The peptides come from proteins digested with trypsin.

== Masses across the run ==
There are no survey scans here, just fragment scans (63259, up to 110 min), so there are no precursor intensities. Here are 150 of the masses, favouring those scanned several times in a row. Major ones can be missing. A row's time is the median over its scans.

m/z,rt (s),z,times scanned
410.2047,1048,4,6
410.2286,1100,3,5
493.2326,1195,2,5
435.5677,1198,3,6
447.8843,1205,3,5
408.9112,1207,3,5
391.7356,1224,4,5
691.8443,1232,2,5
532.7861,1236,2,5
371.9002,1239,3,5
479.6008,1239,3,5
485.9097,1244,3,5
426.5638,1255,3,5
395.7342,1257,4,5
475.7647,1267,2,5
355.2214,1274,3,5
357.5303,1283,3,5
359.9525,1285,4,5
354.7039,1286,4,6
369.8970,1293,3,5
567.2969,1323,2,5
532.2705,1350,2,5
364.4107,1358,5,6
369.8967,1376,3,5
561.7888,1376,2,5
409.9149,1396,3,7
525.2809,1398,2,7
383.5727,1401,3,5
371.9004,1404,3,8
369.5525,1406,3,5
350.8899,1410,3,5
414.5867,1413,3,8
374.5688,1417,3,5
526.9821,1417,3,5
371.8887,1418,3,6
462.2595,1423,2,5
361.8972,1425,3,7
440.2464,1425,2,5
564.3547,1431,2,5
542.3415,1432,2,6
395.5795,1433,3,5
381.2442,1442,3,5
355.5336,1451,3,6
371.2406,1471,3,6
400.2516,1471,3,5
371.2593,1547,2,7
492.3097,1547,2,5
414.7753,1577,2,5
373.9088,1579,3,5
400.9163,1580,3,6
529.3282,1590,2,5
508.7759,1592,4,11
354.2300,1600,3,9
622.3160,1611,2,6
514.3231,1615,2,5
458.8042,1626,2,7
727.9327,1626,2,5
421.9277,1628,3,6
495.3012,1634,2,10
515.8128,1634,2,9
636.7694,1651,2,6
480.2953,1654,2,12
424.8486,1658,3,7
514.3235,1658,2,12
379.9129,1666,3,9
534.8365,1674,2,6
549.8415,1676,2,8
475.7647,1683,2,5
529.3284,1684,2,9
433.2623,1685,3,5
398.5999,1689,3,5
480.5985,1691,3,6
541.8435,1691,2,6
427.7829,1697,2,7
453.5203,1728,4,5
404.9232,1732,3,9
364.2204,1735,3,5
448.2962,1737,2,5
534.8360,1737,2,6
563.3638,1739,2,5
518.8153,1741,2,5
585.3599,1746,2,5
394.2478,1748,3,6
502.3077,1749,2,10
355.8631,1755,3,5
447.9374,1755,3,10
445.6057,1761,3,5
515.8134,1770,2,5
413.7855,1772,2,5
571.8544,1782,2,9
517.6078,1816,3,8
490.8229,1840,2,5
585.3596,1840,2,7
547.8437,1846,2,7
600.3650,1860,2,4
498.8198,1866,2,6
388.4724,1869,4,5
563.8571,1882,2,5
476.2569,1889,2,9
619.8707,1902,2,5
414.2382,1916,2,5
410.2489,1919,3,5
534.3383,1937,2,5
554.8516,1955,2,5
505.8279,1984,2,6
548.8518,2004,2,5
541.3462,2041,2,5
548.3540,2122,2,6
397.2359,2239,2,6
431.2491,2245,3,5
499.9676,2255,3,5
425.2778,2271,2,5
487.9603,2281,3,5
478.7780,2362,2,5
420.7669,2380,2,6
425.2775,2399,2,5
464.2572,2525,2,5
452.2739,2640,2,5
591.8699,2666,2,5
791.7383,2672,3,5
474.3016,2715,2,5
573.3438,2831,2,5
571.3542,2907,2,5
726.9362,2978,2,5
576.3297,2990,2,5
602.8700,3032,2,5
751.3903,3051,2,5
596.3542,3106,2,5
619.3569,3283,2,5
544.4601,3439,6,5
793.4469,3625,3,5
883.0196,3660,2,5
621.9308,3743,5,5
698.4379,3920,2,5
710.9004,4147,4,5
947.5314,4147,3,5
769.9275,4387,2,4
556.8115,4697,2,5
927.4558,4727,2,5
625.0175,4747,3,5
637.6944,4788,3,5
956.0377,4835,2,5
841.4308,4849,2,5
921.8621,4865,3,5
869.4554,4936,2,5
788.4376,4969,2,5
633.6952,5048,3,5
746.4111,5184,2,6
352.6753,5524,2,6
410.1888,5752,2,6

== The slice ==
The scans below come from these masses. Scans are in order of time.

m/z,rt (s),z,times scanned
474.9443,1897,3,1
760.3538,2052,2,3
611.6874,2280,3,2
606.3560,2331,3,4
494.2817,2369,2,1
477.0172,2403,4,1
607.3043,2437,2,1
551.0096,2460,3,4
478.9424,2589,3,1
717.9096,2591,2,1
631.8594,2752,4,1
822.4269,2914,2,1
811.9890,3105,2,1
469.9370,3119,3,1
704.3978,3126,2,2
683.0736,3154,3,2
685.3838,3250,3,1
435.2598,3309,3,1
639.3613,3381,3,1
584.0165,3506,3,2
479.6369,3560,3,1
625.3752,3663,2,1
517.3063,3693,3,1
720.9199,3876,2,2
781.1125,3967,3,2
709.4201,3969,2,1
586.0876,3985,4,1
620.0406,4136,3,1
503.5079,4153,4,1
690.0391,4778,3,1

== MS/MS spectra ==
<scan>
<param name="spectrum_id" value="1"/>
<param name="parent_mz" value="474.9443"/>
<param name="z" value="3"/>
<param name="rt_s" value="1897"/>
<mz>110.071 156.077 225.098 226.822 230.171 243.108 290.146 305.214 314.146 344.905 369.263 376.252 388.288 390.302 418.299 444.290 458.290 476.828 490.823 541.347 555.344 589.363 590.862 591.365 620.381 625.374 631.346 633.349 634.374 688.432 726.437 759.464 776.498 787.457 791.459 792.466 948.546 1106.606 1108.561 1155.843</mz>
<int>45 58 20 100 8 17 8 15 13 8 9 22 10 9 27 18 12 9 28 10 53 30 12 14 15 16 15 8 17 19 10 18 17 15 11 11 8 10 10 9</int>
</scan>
Possible identities: {"(+304.21)-K(+304.21)GSVEASH": "very strong"}
Assigned peaks: y1 = 156.077, y2 = 243.108, y3 = 314.146, b1^2+ = 369.263, b4^2+ = 490.823, b5^2+ = 555.344, b6^2+ = 590.862, b7^2+ = 634.374, y2-H2O = 225.098, b7-H2O^2+ = 625.374, H immonium = 110.071, intact tag = 305.214, b6^2+ iso1 = 591.365

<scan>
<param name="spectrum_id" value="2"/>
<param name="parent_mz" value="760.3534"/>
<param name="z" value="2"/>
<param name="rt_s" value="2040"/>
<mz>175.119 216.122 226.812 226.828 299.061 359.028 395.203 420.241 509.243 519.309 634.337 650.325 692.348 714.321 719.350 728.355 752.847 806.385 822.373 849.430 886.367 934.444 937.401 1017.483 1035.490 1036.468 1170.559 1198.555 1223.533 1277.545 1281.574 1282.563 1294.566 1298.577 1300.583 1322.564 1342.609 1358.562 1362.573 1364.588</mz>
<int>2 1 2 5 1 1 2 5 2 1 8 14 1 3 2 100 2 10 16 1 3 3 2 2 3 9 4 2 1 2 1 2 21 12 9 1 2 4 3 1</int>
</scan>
Possible identities: {"(+304.21)-DVDGDQTYM(+15.99)R": "very strong"}
Assigned peaks: y1 = 175.119, y5 = 714.321, y7 = 886.367, b1 = 420.241, b2 = 519.309, b3 = 634.337, b5 = 806.385, b6 = 934.444, b7 = 1035.490, b8 = 1198.555, y5-CH4SO = 650.325, y7-CH4SO = 822.373, y8-CH4SO = 937.401, y9-CH4SO = 1036.468, b7-H2O = 1017.483, a8 = 1170.559, parent-CH4SO^2+ = 728.355

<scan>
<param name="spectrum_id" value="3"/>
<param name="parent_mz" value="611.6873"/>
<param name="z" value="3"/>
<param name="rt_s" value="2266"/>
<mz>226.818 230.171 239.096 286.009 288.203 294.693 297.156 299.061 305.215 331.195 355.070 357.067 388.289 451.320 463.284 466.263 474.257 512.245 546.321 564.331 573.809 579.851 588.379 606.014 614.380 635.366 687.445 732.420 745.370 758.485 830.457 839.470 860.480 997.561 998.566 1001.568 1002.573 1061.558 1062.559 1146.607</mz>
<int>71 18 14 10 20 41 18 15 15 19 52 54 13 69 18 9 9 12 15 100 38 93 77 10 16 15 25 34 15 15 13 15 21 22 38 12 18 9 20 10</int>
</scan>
Possible identities: no reliable match

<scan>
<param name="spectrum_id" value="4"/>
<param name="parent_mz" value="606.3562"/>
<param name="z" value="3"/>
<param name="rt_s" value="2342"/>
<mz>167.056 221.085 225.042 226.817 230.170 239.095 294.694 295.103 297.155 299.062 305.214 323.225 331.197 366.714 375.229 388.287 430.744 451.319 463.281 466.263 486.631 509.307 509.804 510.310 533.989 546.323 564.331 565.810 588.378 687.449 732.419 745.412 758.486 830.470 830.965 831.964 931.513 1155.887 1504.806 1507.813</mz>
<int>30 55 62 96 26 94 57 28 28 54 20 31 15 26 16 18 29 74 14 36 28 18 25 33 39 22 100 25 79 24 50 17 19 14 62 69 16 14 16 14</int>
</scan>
Possible identities: {"(+304.21)-SATPAQAQAVHK(+304.21)": "very strong"}
Assigned peaks: y1 = 451.319, y2 = 588.378, y2^2+ = 294.694, y3 = 687.449, y4 = 758.486, b2 = 463.281, b3 = 564.331, b5 = 732.419, b7 = 931.513, b3-H2O = 546.323, int PAQ = 297.155, intact tag = 305.214

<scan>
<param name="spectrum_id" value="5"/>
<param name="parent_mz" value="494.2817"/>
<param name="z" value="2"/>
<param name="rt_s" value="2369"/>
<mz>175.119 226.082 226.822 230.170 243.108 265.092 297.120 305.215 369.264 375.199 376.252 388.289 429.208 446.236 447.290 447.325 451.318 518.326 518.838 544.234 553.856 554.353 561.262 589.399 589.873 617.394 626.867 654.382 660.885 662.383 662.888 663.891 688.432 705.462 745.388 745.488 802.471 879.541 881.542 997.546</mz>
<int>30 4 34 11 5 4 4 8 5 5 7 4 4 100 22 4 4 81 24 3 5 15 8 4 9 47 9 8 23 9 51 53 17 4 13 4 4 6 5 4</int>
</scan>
Possible identities: unidentified

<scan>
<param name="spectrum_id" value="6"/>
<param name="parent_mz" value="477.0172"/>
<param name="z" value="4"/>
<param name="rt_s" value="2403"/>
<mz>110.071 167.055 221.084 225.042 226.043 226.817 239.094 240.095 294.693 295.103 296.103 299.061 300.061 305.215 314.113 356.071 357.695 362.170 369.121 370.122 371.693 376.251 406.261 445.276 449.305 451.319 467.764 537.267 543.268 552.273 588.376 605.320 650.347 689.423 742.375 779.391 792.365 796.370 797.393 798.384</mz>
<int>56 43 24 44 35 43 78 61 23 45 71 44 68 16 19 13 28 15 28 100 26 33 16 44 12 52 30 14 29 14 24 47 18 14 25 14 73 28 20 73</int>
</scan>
Possible identities: {"(+304.21)-GQDHPYTLTHK(+304.21)": "very strong"}
Assigned peaks: y1 = 451.319, y2 = 588.376, y2^2+ = 294.693, y3 = 689.423, b3 = 605.320, b4 = 742.375, b4^2+ = 371.693, b7^2+ = 552.273, b7-H2O^2+ = 543.268, int PYT = 362.170, H immonium = 110.071, intact tag = 305.215

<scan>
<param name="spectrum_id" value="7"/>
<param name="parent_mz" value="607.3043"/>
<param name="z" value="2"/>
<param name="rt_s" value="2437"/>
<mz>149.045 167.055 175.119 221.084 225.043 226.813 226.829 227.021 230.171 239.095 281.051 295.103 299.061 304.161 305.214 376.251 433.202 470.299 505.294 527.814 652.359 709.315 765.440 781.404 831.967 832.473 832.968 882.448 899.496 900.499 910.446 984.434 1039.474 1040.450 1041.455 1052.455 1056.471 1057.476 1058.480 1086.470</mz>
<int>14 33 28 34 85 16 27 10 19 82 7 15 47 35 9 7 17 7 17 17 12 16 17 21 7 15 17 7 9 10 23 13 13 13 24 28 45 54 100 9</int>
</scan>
Possible identities: {"(+304.21)-AQ(+0.98)FEEER": "very strong"}
Assigned peaks: y1 = 175.119, y2 = 304.161, y3 = 433.202, y5 = 709.315, b1 = 376.251, b2 = 505.294, b3 = 652.359, b4 = 781.404, b5 = 910.446, a5 = 882.448, intact tag = 305.214

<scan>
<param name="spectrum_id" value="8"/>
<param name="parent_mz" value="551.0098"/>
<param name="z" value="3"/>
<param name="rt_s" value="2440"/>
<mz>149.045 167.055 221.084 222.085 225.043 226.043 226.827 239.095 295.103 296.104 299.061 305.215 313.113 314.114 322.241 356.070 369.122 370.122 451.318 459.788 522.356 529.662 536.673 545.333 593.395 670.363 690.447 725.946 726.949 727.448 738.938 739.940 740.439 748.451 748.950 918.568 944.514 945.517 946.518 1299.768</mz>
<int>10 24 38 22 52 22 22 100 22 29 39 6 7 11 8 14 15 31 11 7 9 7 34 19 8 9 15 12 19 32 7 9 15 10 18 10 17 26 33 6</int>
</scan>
Possible identities: {"(+304.21)-RLTERPAAK(+304.21) via the M+1 peak": "weak"}
Assigned peaks: y1 = 451.318, y2 = 522.356, y3 = 593.395, y4 = 690.447, intact tag = 305.215

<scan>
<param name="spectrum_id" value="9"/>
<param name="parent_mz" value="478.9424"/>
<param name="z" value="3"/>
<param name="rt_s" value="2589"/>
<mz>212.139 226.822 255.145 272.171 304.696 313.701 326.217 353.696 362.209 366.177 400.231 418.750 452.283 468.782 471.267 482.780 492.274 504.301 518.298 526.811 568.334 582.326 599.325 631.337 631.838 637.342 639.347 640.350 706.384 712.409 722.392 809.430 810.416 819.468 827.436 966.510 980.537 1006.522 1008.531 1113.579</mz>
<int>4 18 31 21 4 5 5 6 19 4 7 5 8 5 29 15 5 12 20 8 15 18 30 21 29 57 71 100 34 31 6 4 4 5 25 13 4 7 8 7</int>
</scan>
Possible identities: {"(+304.21)-FRDIQAQPR": "very strong"}
Assigned peaks: y2 = 272.171, y3 = 400.231, y4 = 471.267, y5 = 599.325, y6 = 712.409, y7 = 827.436, y8^2+ = 492.274, b1 = 452.283, b2^2+ = 304.696, b3^2+ = 362.209, b4^2+ = 418.750, b5^2+ = 482.780, b6^2+ = 518.298, b7^2+ = 582.326, y2-NH3 = 255.145, y7-H2O = 809.430, y7-NH3 = 810.416, y8-NH3 = 966.510, b3-NH3 = 706.384, b3-NH3^2+ = 353.696, b4-NH3 = 819.468

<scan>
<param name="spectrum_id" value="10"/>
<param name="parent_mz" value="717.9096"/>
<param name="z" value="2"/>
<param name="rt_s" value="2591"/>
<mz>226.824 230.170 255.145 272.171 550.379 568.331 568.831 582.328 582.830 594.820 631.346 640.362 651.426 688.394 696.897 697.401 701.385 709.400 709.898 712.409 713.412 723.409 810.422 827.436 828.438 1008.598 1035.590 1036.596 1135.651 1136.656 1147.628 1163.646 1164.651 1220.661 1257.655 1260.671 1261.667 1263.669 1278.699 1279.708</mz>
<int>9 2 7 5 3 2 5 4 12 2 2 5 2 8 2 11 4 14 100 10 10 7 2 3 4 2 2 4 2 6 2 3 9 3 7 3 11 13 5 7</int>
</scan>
Same neutral mass as scan 9, in a different charge state and at about the same time. Shared peaks include scan 9's b7^2+, y2, y6 and y7.
Possible identities: {"(+304.21)-FRDIQAQPR": "very strong"}
Assigned peaks: y2 = 272.171, y6 = 712.409, y7 = 827.436, b3 = 723.409, b6 = 1035.590, b7 = 1163.646, b7^2+ = 582.328, y2-NH3 = 255.145, a7 = 1135.651, parent-NH3^2+ = 709.400

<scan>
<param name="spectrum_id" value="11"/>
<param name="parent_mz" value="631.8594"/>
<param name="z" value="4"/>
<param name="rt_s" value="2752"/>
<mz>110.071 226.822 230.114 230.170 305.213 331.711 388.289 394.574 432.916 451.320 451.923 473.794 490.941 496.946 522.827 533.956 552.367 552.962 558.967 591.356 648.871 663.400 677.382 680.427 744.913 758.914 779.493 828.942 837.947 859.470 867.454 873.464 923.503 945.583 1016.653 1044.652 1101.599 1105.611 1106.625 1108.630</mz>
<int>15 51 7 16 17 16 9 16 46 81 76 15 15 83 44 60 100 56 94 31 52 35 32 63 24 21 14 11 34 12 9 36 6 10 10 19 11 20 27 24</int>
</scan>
Possible identities: {"(+304.21)-RVTGQVVHDGYTGAVQTK(+304.21)": "very strong"}
Assigned peaks: y1 = 451.320, y2 = 552.367, y3 = 680.427, y4 = 779.493, b6 = 945.583, b7 = 1044.652, b7^2+ = 522.827, b8^2+ = 591.356, b8^3+ = 394.574, b9^2+ = 648.871, b9^3+ = 432.916, b10^2+ = 677.382, b10^3+ = 451.923, b11^2+ = 758.914, b13^2+ = 837.947, b13^3+ = 558.967, b14^2+ = 873.464, y3-NH3 = 663.400, y3-H2O^2+ = 331.711, b13-H2O^2+ = 828.942, a7 = 1016.653, int QT = 230.114, H immonium = 110.071, intact tag = 305.213

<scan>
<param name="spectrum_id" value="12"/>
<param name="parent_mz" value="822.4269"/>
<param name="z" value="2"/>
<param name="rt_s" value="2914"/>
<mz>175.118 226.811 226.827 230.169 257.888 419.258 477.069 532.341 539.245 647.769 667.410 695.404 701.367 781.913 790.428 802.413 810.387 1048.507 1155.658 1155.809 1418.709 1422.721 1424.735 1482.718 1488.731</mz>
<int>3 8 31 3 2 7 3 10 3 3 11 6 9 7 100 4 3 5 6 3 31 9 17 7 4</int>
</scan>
Possible identities: {"(+304.21)-NLYM(+15.99)TNINANR": "very strong"}
Assigned peaks: y1 = 175.118, y6 = 701.367, y7 = 802.413, b1 = 419.258, b2 = 532.341, b3 = 695.404, a3 = 667.410, parent-CH4SO^2+ = 790.428

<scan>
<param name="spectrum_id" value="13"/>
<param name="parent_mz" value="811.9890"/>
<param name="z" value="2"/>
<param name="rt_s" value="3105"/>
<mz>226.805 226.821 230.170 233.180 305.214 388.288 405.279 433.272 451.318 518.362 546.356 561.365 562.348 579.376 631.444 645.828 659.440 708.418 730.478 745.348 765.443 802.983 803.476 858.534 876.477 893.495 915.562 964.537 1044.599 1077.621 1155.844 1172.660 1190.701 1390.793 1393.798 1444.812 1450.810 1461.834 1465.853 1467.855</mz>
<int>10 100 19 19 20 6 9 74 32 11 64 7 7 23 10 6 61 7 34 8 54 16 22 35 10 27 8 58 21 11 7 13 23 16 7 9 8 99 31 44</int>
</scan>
Possible identities: {"(+304.21)-QLIAQGEQK(+304.21)": "very strong"}
Assigned peaks: y1 = 451.318, y2 = 579.376, y3 = 708.418, y4 = 765.443, y5 = 893.495, y6 = 964.537, y7 = 1077.621, y8 = 1190.701, b1 = 433.272, b2 = 546.356, b3 = 659.440, b4 = 730.478, b5 = 858.534, b6 = 915.562, b7 = 1044.599, b8 = 1172.660, y2-H2O = 561.365, y2-NH3 = 562.348, y5-NH3 = 876.477, a1 = 405.279, a2 = 518.362, a3 = 631.444, parent-H2O^2+ = 802.983, parent-NH3^2+ = 803.476, intact tag = 305.214

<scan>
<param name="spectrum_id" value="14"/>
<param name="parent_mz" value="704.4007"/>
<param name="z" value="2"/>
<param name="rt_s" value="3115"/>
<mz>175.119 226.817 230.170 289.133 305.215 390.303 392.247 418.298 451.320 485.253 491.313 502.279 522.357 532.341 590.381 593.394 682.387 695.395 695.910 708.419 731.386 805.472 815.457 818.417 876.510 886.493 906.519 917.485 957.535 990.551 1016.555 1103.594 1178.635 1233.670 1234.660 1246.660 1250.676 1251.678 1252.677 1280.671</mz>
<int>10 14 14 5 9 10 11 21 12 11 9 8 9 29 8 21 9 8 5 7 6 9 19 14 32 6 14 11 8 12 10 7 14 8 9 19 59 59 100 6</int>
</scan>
Possible identities: {"(+304.21)-SVVSGATPVMR": "very strong"}
Assigned peaks: y1 = 175.119, y4 = 502.279, y7 = 731.386, y8 = 818.417, y9 = 917.485, y10 = 1016.555, b1 = 392.247, b2 = 491.313, b3 = 590.381, b6 = 805.472, b7 = 906.519, b10 = 1233.670, y2-NH3 = 289.133, y4-NH3 = 485.253, parent-H2O^2+ = 695.395, intact tag = 305.215
Likely interfering peptide: (+304.21)-LNPADAAK(+304.21) (2+, m/z 704.42): y1 = 451.320, y2 = 522.357, b2 = 532.341, y3 = 593.394, y4 = 708.419, b5 = 815.457, y6 = 876.510, b6 = 886.493, b7 = 957.535, y7 = 990.551

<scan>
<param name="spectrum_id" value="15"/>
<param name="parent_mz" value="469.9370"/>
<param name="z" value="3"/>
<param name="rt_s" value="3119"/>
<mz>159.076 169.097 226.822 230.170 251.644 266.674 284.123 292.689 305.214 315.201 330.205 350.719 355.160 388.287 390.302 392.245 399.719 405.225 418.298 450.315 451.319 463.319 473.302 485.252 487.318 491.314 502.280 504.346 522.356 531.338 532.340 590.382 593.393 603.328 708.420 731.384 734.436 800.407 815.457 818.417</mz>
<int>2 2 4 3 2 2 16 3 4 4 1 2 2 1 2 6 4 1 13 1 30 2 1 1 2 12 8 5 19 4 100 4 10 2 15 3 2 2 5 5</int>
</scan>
Same neutral mass as scan 14, at another charge and at about the same time. Recurring here: scan 14's b1, b2, b3, y4, y7 and y8.
Possible identities: {"(+304.21)-SVVSGATPVMR": "very strong"}
Assigned peaks: y3 = 405.225, y4 = 502.280, y4^2+ = 251.644, y5 = 603.328, y7 = 731.384, y8 = 818.417, b1 = 392.245, b2 = 491.314, b3 = 590.382, b5 = 734.436, y4-NH3 = 485.252, y8-H2O = 800.407, b2-H2O = 473.302, a2 = 463.319, intact tag = 305.214

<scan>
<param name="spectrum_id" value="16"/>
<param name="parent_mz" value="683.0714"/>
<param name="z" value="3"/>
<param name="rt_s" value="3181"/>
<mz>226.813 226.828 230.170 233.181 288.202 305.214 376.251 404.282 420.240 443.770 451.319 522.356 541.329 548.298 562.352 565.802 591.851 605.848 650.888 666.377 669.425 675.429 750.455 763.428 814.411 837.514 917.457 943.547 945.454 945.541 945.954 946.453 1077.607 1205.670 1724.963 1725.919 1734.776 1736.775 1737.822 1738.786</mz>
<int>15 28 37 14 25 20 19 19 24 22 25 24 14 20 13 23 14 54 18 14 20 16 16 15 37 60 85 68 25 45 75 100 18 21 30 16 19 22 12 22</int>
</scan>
Possible identities: {"(+304.21)-AGDK(+304.21)TEPAFAK(+304.21)": "very strong"}
Assigned peaks: y1 = 451.319, y2 = 522.356, y3 = 669.425, y5 = 837.514, y8^2+ = 750.455, b1 = 376.251, b3 = 548.298, b5^2+ = 541.329, b6^2+ = 605.848, b9^2+ = 763.428, intact tag = 305.214

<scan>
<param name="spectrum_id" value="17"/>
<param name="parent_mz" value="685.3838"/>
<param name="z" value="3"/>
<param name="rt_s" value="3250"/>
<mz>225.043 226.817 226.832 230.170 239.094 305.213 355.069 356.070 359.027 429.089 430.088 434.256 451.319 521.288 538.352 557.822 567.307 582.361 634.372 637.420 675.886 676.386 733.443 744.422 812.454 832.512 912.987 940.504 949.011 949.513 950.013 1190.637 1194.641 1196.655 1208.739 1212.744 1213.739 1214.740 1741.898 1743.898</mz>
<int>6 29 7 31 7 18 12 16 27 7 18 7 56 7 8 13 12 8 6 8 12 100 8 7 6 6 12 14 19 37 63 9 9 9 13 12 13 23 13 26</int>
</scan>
Possible identities: {"(+304.21)-FDK(+304.21)DQTEMK(+304.21)": "very strong"}
Assigned peaks: y1 = 451.319, y2 = 582.361, y4 = 812.454, y5 = 940.504, y7^2+ = 744.422, b2 = 567.307, b4^2+ = 557.822, intact tag = 305.213

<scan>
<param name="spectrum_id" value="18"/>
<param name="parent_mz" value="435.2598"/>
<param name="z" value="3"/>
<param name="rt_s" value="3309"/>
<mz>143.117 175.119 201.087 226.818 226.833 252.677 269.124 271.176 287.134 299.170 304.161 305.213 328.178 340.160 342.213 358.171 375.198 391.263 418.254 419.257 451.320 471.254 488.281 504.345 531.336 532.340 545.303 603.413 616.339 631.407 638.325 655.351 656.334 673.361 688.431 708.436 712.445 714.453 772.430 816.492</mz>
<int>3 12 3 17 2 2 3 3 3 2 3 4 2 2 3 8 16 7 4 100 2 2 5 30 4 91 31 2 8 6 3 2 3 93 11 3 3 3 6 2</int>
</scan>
Possible identities: {"(+304.21)-NIVGAGLAER": "very strong"}
Assigned peaks: y1 = 175.119, y2 = 304.161, y3 = 375.198, y4 = 488.281, y5 = 545.303, y6 = 616.339, y7 = 673.361, y8 = 772.430, b1 = 419.257, b2 = 532.340, b3 = 631.407, b4 = 688.431, b6 = 816.492, y2-NH3 = 287.134, y3-NH3 = 358.171, y4-NH3 = 471.254, y7-H2O = 655.351, y7-NH3 = 656.334, y7-H2O^2+ = 328.178, a1 = 391.263, a2 = 504.345, a3 = 603.413, int AE = 201.087, int GAGL = 299.170, intact tag = 305.213

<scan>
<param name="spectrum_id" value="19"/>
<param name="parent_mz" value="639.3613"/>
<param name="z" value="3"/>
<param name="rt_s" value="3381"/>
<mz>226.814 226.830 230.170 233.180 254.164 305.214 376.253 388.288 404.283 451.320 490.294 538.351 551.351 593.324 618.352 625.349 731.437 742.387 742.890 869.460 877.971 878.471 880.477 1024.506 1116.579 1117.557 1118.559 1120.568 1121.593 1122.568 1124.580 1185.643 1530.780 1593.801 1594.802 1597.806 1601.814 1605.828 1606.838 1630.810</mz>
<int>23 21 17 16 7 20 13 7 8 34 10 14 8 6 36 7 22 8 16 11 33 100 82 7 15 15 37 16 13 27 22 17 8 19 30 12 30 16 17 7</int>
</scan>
Possible identities: {"(+304.21)-ANQLPVAAADTSK(+304.21), carrying a sodium ion in place of a proton (+21.982 Da) at an undetermined site": "strong"}
Assigned peaks: y1 = 451.320, y2 = 538.351, y9 = 1185.643, y9^2+ = 593.324, b1 = 376.253, b2 = 490.294, b3 = 618.352, b4 = 731.437, intact tag = 305.214

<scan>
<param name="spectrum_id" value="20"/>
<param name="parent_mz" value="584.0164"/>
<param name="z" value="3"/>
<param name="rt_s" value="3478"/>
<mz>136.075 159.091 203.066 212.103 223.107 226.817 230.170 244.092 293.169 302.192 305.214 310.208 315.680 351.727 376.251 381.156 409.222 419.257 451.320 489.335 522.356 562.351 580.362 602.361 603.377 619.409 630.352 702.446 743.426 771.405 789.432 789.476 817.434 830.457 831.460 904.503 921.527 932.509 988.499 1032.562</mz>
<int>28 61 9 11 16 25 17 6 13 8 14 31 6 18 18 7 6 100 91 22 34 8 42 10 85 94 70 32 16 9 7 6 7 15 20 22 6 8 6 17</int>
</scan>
Possible identities: {"(+304.21)-AINVSDQVPAK(+304.21)": "very strong"}
Assigned peaks: y1 = 451.320, y2 = 522.356, y3 = 619.409, y3^2+ = 310.208, b1 = 376.251, b2 = 489.335, b3 = 603.377, b4 = 702.446, b5 = 789.476, b6 = 904.503, b7 = 1032.562, int SD = 203.066, int DQ = 244.092, intact tag = 305.214

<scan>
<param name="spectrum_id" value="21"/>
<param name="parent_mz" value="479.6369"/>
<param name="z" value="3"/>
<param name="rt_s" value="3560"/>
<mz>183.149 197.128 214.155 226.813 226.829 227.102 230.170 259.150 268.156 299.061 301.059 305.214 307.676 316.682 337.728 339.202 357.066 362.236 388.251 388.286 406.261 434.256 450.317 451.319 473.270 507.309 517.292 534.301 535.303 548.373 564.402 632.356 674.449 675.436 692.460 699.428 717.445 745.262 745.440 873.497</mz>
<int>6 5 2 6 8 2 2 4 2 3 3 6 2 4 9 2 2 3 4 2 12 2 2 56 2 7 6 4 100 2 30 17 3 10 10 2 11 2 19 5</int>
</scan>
Possible identities: {"(+304.21)-TEPIQIK(+304.21)": "very strong"}
Assigned peaks: y1 = 451.319, y2 = 564.402, y3 = 692.460, b1 = 406.261, b2 = 535.303, b3 = 632.356, b4 = 745.440, b5 = 873.497, y3-H2O = 674.449, y3-NH3 = 675.436, b2-H2O = 517.292, a2 = 507.309, a4 = 717.445, int EP = 227.102, int PIQ = 339.202, intact tag = 305.214

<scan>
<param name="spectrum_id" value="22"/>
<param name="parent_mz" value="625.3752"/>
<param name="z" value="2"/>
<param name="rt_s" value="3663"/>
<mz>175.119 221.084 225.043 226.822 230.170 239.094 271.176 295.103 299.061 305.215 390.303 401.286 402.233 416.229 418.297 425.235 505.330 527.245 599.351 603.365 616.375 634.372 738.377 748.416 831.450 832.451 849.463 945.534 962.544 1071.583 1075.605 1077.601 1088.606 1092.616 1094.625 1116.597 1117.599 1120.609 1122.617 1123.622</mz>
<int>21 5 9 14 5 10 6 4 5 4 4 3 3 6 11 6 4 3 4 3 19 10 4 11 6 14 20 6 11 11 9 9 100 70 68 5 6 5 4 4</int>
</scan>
Possible identities: {"(+304.21)-LSENTLLR": "very strong"}
Assigned peaks: y1 = 175.119, y3 = 401.286, y5 = 616.375, y7 = 832.451, b1 = 418.297, b2 = 505.330, b3 = 634.372, b4 = 748.416, b5 = 849.463, b6 = 962.544, y2-NH3 = 271.176, y5-NH3 = 599.351, b5-H2O = 831.450, a1 = 390.303, intact tag = 305.215

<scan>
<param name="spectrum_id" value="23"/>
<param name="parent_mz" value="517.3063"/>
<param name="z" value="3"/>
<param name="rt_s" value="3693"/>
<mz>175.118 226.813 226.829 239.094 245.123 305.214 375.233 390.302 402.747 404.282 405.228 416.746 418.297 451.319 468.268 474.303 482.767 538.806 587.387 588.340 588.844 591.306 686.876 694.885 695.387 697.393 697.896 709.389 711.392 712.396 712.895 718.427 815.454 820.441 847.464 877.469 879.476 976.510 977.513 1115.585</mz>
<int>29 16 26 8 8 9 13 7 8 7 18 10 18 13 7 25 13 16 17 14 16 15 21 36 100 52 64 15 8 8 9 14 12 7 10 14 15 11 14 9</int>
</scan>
Possible identities: {"(+304.21)-IREEMIVISR": "very strong"}
Assigned peaks: y1 = 175.118, y3 = 375.233, y4 = 474.303, y5 = 587.387, y6 = 718.427, y7 = 847.464, y8 = 976.510, b1 = 418.297, b4^2+ = 416.746, b6^2+ = 538.806, b7^2+ = 588.340, y2-NH3 = 245.123, y9-NH3 = 1115.585, b4-NH3 = 815.454, a1 = 390.302, intact tag = 305.214, b7^2+ iso1 = 588.844, y8 iso1 = 977.513

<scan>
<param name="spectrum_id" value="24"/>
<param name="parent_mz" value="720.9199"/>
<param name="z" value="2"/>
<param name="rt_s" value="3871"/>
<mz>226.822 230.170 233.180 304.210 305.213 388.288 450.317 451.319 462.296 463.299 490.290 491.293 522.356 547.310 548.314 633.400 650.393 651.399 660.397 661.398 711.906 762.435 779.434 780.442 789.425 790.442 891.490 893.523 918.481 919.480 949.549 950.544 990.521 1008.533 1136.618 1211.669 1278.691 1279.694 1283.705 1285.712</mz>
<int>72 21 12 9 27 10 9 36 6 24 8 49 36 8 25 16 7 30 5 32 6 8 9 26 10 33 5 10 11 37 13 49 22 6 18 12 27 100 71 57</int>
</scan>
Possible identities: {"(+304.21)-WGIEEAK(+304.21)": "very strong"}
Assigned peaks: y1 = 451.319, y2 = 522.356, y3 = 651.399, y4 = 780.442, y5 = 893.523, y6 = 950.544, b1 = 491.293, b2 = 548.314, b3 = 661.398, b4 = 790.442, b5 = 919.480, b6 = 990.521, y4-H2O = 762.435, a1 = 463.299, a3 = 633.400, a5 = 891.490, intact tag = 305.213

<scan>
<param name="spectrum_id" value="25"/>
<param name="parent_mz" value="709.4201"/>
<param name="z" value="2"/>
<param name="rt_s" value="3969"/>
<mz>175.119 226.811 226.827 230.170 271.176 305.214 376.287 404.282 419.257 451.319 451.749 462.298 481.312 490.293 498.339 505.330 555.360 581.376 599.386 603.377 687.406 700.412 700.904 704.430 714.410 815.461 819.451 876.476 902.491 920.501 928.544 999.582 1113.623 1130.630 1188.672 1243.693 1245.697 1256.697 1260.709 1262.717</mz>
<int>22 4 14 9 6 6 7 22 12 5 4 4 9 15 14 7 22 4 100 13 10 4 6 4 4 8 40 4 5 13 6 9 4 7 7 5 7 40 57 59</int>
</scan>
Possible identities: {"(+304.21)-NAITDTPLLR": "very strong"}
Assigned peaks: y1 = 175.119, y4 = 498.339, y5 = 599.386, y6 = 714.410, y7 = 815.461, y8 = 928.544, y9 = 999.582, b1 = 419.257, b2 = 490.293, b3 = 603.377, b4 = 704.430, b5 = 819.451, b6 = 920.501, b8 = 1130.630, y2-NH3 = 271.176, y4-NH3 = 481.312, y5-H2O = 581.376, b6-H2O = 902.491, a2 = 462.298, parent-H2O^2+ = 700.412, parent-NH3^2+ = 700.904, intact tag = 305.214

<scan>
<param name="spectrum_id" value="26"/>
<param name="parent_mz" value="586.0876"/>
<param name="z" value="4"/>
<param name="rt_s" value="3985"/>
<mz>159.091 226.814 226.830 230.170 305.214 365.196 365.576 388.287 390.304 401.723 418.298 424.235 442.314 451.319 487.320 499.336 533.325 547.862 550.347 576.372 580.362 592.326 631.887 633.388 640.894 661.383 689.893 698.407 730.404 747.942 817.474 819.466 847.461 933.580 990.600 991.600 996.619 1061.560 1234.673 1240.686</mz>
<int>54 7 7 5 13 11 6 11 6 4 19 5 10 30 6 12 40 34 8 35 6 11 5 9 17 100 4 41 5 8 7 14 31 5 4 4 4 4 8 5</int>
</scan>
Possible identities: {"(+304.21)-IDQWVDEGPNK(+304.21)K(+304.21)": "very strong"}
Assigned peaks: y1 = 451.319, y2^2+ = 442.314, y3^2+ = 499.336, y4^2+ = 547.862, y4^3+ = 365.576, y5^2+ = 576.372, y6^2+ = 640.894, y7^2+ = 698.407, y8^2+ = 747.942, b1 = 418.298, b2 = 533.325, b3 = 661.383, b4 = 847.461, b6 = 1061.560, y6-H2O^2+ = 631.887, y7-NH3^2+ = 689.893, a1 = 390.304, a3 = 633.388, a4 = 819.466, W immonium = 159.091, intact tag = 305.214

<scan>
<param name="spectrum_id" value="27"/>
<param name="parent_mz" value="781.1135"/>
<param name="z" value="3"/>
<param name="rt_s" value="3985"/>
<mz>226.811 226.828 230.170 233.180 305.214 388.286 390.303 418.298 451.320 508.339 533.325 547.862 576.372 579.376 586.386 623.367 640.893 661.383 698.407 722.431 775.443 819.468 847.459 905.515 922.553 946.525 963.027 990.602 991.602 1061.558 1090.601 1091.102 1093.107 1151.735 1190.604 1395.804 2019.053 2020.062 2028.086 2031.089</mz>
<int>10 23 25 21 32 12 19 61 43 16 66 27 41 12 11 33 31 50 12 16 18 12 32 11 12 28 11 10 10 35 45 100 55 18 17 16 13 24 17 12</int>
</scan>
Same neutral mass as scan 26, at another charge and at about the same time. Recurring here: that scan's b3, b4, b6, y1, y4^2+, y5^2+, y6^2+ and y7^2+.
Possible identities: {"(+304.21)-IDQWVDEGPNK(+304.21)K(+304.21)": "very strong"}
Assigned peaks: y1 = 451.320, y4^2+ = 547.862, y5 = 1151.735, y5^2+ = 576.372, y6^2+ = 640.893, y7 = 1395.804, y7^2+ = 698.407, b1 = 418.298, b2 = 533.325, b3 = 661.383, b4 = 847.459, b5 = 946.525, b6 = 1061.558, b7 = 1190.604, a1 = 390.303, a4 = 819.468, parent-NH3^3+ = 775.443, intact tag = 305.214

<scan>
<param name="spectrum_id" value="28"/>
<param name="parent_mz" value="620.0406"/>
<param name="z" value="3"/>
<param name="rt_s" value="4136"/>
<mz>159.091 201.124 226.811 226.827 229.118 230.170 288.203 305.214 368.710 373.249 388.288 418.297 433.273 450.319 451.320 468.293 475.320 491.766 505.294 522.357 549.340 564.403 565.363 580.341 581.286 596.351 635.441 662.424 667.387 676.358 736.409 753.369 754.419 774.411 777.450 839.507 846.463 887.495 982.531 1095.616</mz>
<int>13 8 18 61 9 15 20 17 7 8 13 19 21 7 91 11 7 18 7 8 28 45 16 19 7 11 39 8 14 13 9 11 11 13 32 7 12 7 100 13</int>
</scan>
Possible identities: {"TRPIQASLDLQALK(+304.21)": "very strong"}
Assigned peaks: y1 = 451.320, y2 = 564.403, y3 = 635.441, b4 = 468.293, b5 = 596.351, b6 = 667.387, b7 = 754.419, b9 = 982.531, b9^2+ = 491.766, b10 = 1095.616, b7-H2O = 736.409, b7-H2O^2+ = 368.710, int SL = 201.124, int LD = 229.118, intact tag = 305.214

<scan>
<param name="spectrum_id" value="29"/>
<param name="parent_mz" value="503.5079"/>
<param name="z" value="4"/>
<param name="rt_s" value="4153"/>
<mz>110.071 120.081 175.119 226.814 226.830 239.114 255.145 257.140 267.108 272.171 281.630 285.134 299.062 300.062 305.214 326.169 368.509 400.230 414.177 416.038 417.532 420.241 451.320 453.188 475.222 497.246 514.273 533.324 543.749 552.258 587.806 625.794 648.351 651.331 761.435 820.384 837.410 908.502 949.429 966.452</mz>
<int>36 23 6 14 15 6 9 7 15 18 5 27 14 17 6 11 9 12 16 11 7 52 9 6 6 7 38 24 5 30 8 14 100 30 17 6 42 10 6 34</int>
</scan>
Possible identities: {"(+304.21)-DLDIFHEWHNQPR": "very strong"}
Assigned peaks: y1 = 175.119, y2 = 272.171, y3 = 400.230, y4 = 514.273, y5 = 651.331, y5^2+ = 326.169, y6 = 837.410, y7 = 966.452, y8^2+ = 552.258, y8^3+ = 368.509, y9^2+ = 625.794, y9^3+ = 417.532, b1 = 420.241, b2 = 533.324, b3 = 648.351, b4 = 761.435, b5 = 908.502, b7^2+ = 587.806, y2-NH3 = 255.145, y4-NH3 = 497.246, y6-NH3 = 820.384, y7-NH3 = 949.429, y8-NH3^2+ = 543.749, int HE-CO = 239.114, int FH-CO = 257.140, int HE = 267.108, int FH = 285.134, int FHE = 414.177, int HEW = 453.188, H immonium = 110.071, F immonium = 120.081, intact tag = 305.214

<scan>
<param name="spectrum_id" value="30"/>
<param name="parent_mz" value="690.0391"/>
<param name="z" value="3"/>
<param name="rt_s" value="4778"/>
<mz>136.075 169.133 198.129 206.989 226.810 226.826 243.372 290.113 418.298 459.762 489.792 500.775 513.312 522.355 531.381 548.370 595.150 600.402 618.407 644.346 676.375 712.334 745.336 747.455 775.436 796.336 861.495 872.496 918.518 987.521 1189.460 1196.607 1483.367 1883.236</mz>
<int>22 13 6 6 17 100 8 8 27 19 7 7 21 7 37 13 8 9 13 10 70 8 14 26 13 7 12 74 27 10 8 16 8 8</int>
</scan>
Possible identities: {"(+304.21)-LLSENGYDPVYGARPL": "very strong"}
Assigned peaks: y5 = 513.312, y6 = 676.375, y7 = 775.436, y8 = 872.496, y9 = 987.521, b1 = 418.298, b2 = 531.381, b3 = 618.407, b4 = 747.455, b5 = 861.495, b6 = 918.518, b8 = 1196.607, b3-H2O = 600.402, int PVYGAR = 644.346, Y immonium = 136.075

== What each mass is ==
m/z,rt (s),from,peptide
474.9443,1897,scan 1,(+304.21)-K(+304.21)GSVEASH
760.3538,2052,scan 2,(+304.21)-DVDGDQTYM(+15.99)R
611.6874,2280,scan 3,not assigned
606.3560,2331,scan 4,(+304.21)-SATPAQAQAVHK(+304.21)
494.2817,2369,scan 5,not assigned
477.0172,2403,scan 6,(+304.21)-GQDHPYTLTHK(+304.21)
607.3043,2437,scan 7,(+304.21)-AQ(+0.98)FEEER
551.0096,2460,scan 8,(+304.21)-RLTERPAAK(+304.21) via the M+1 peak (uncertain)
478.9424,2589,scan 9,(+304.21)-FRDIQAQPR
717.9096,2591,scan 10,(+304.21)-FRDIQAQPR
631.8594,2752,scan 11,(+304.21)-RVTGQVVHDGYTGAVQTK(+304.21)
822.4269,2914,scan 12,(+304.21)-NLYM(+15.99)TNINANR
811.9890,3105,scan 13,(+304.21)-QLIAQGEQK(+304.21)
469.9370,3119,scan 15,(+304.21)-SVVSGATPVMR
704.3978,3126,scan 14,(+304.21)-SVVSGATPVMR
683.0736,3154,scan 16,(+304.21)-AGDK(+304.21)TEPAFAK(+304.21)
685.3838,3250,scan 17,(+304.21)-FDK(+304.21)DQTEMK(+304.21)
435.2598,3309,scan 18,(+304.21)-NIVGAGLAER
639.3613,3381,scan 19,"(+304.21)-ANQLPVAAADTSK(+304.21) plus a sodium ion in place of a proton (+21.982 Da), site not determined"
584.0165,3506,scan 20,(+304.21)-AINVSDQVPAK(+304.21)
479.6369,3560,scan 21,(+304.21)-TEPIQIK(+304.21)
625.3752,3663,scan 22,(+304.21)-LSENTLLR
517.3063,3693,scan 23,(+304.21)-IREEMIVISR
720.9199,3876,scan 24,(+304.21)-WGIEEAK(+304.21)
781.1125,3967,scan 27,(+304.21)-IDQWVDEGPNK(+304.21)K(+304.21)
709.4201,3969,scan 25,(+304.21)-NAITDTPLLR
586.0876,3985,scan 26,(+304.21)-IDQWVDEGPNK(+304.21)K(+304.21)
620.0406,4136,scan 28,TRPIQASLDLQALK(+304.21)
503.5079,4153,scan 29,(+304.21)-DLDIFHEWHNQPR
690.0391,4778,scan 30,(+304.21)-LLSENGYDPVYGARPL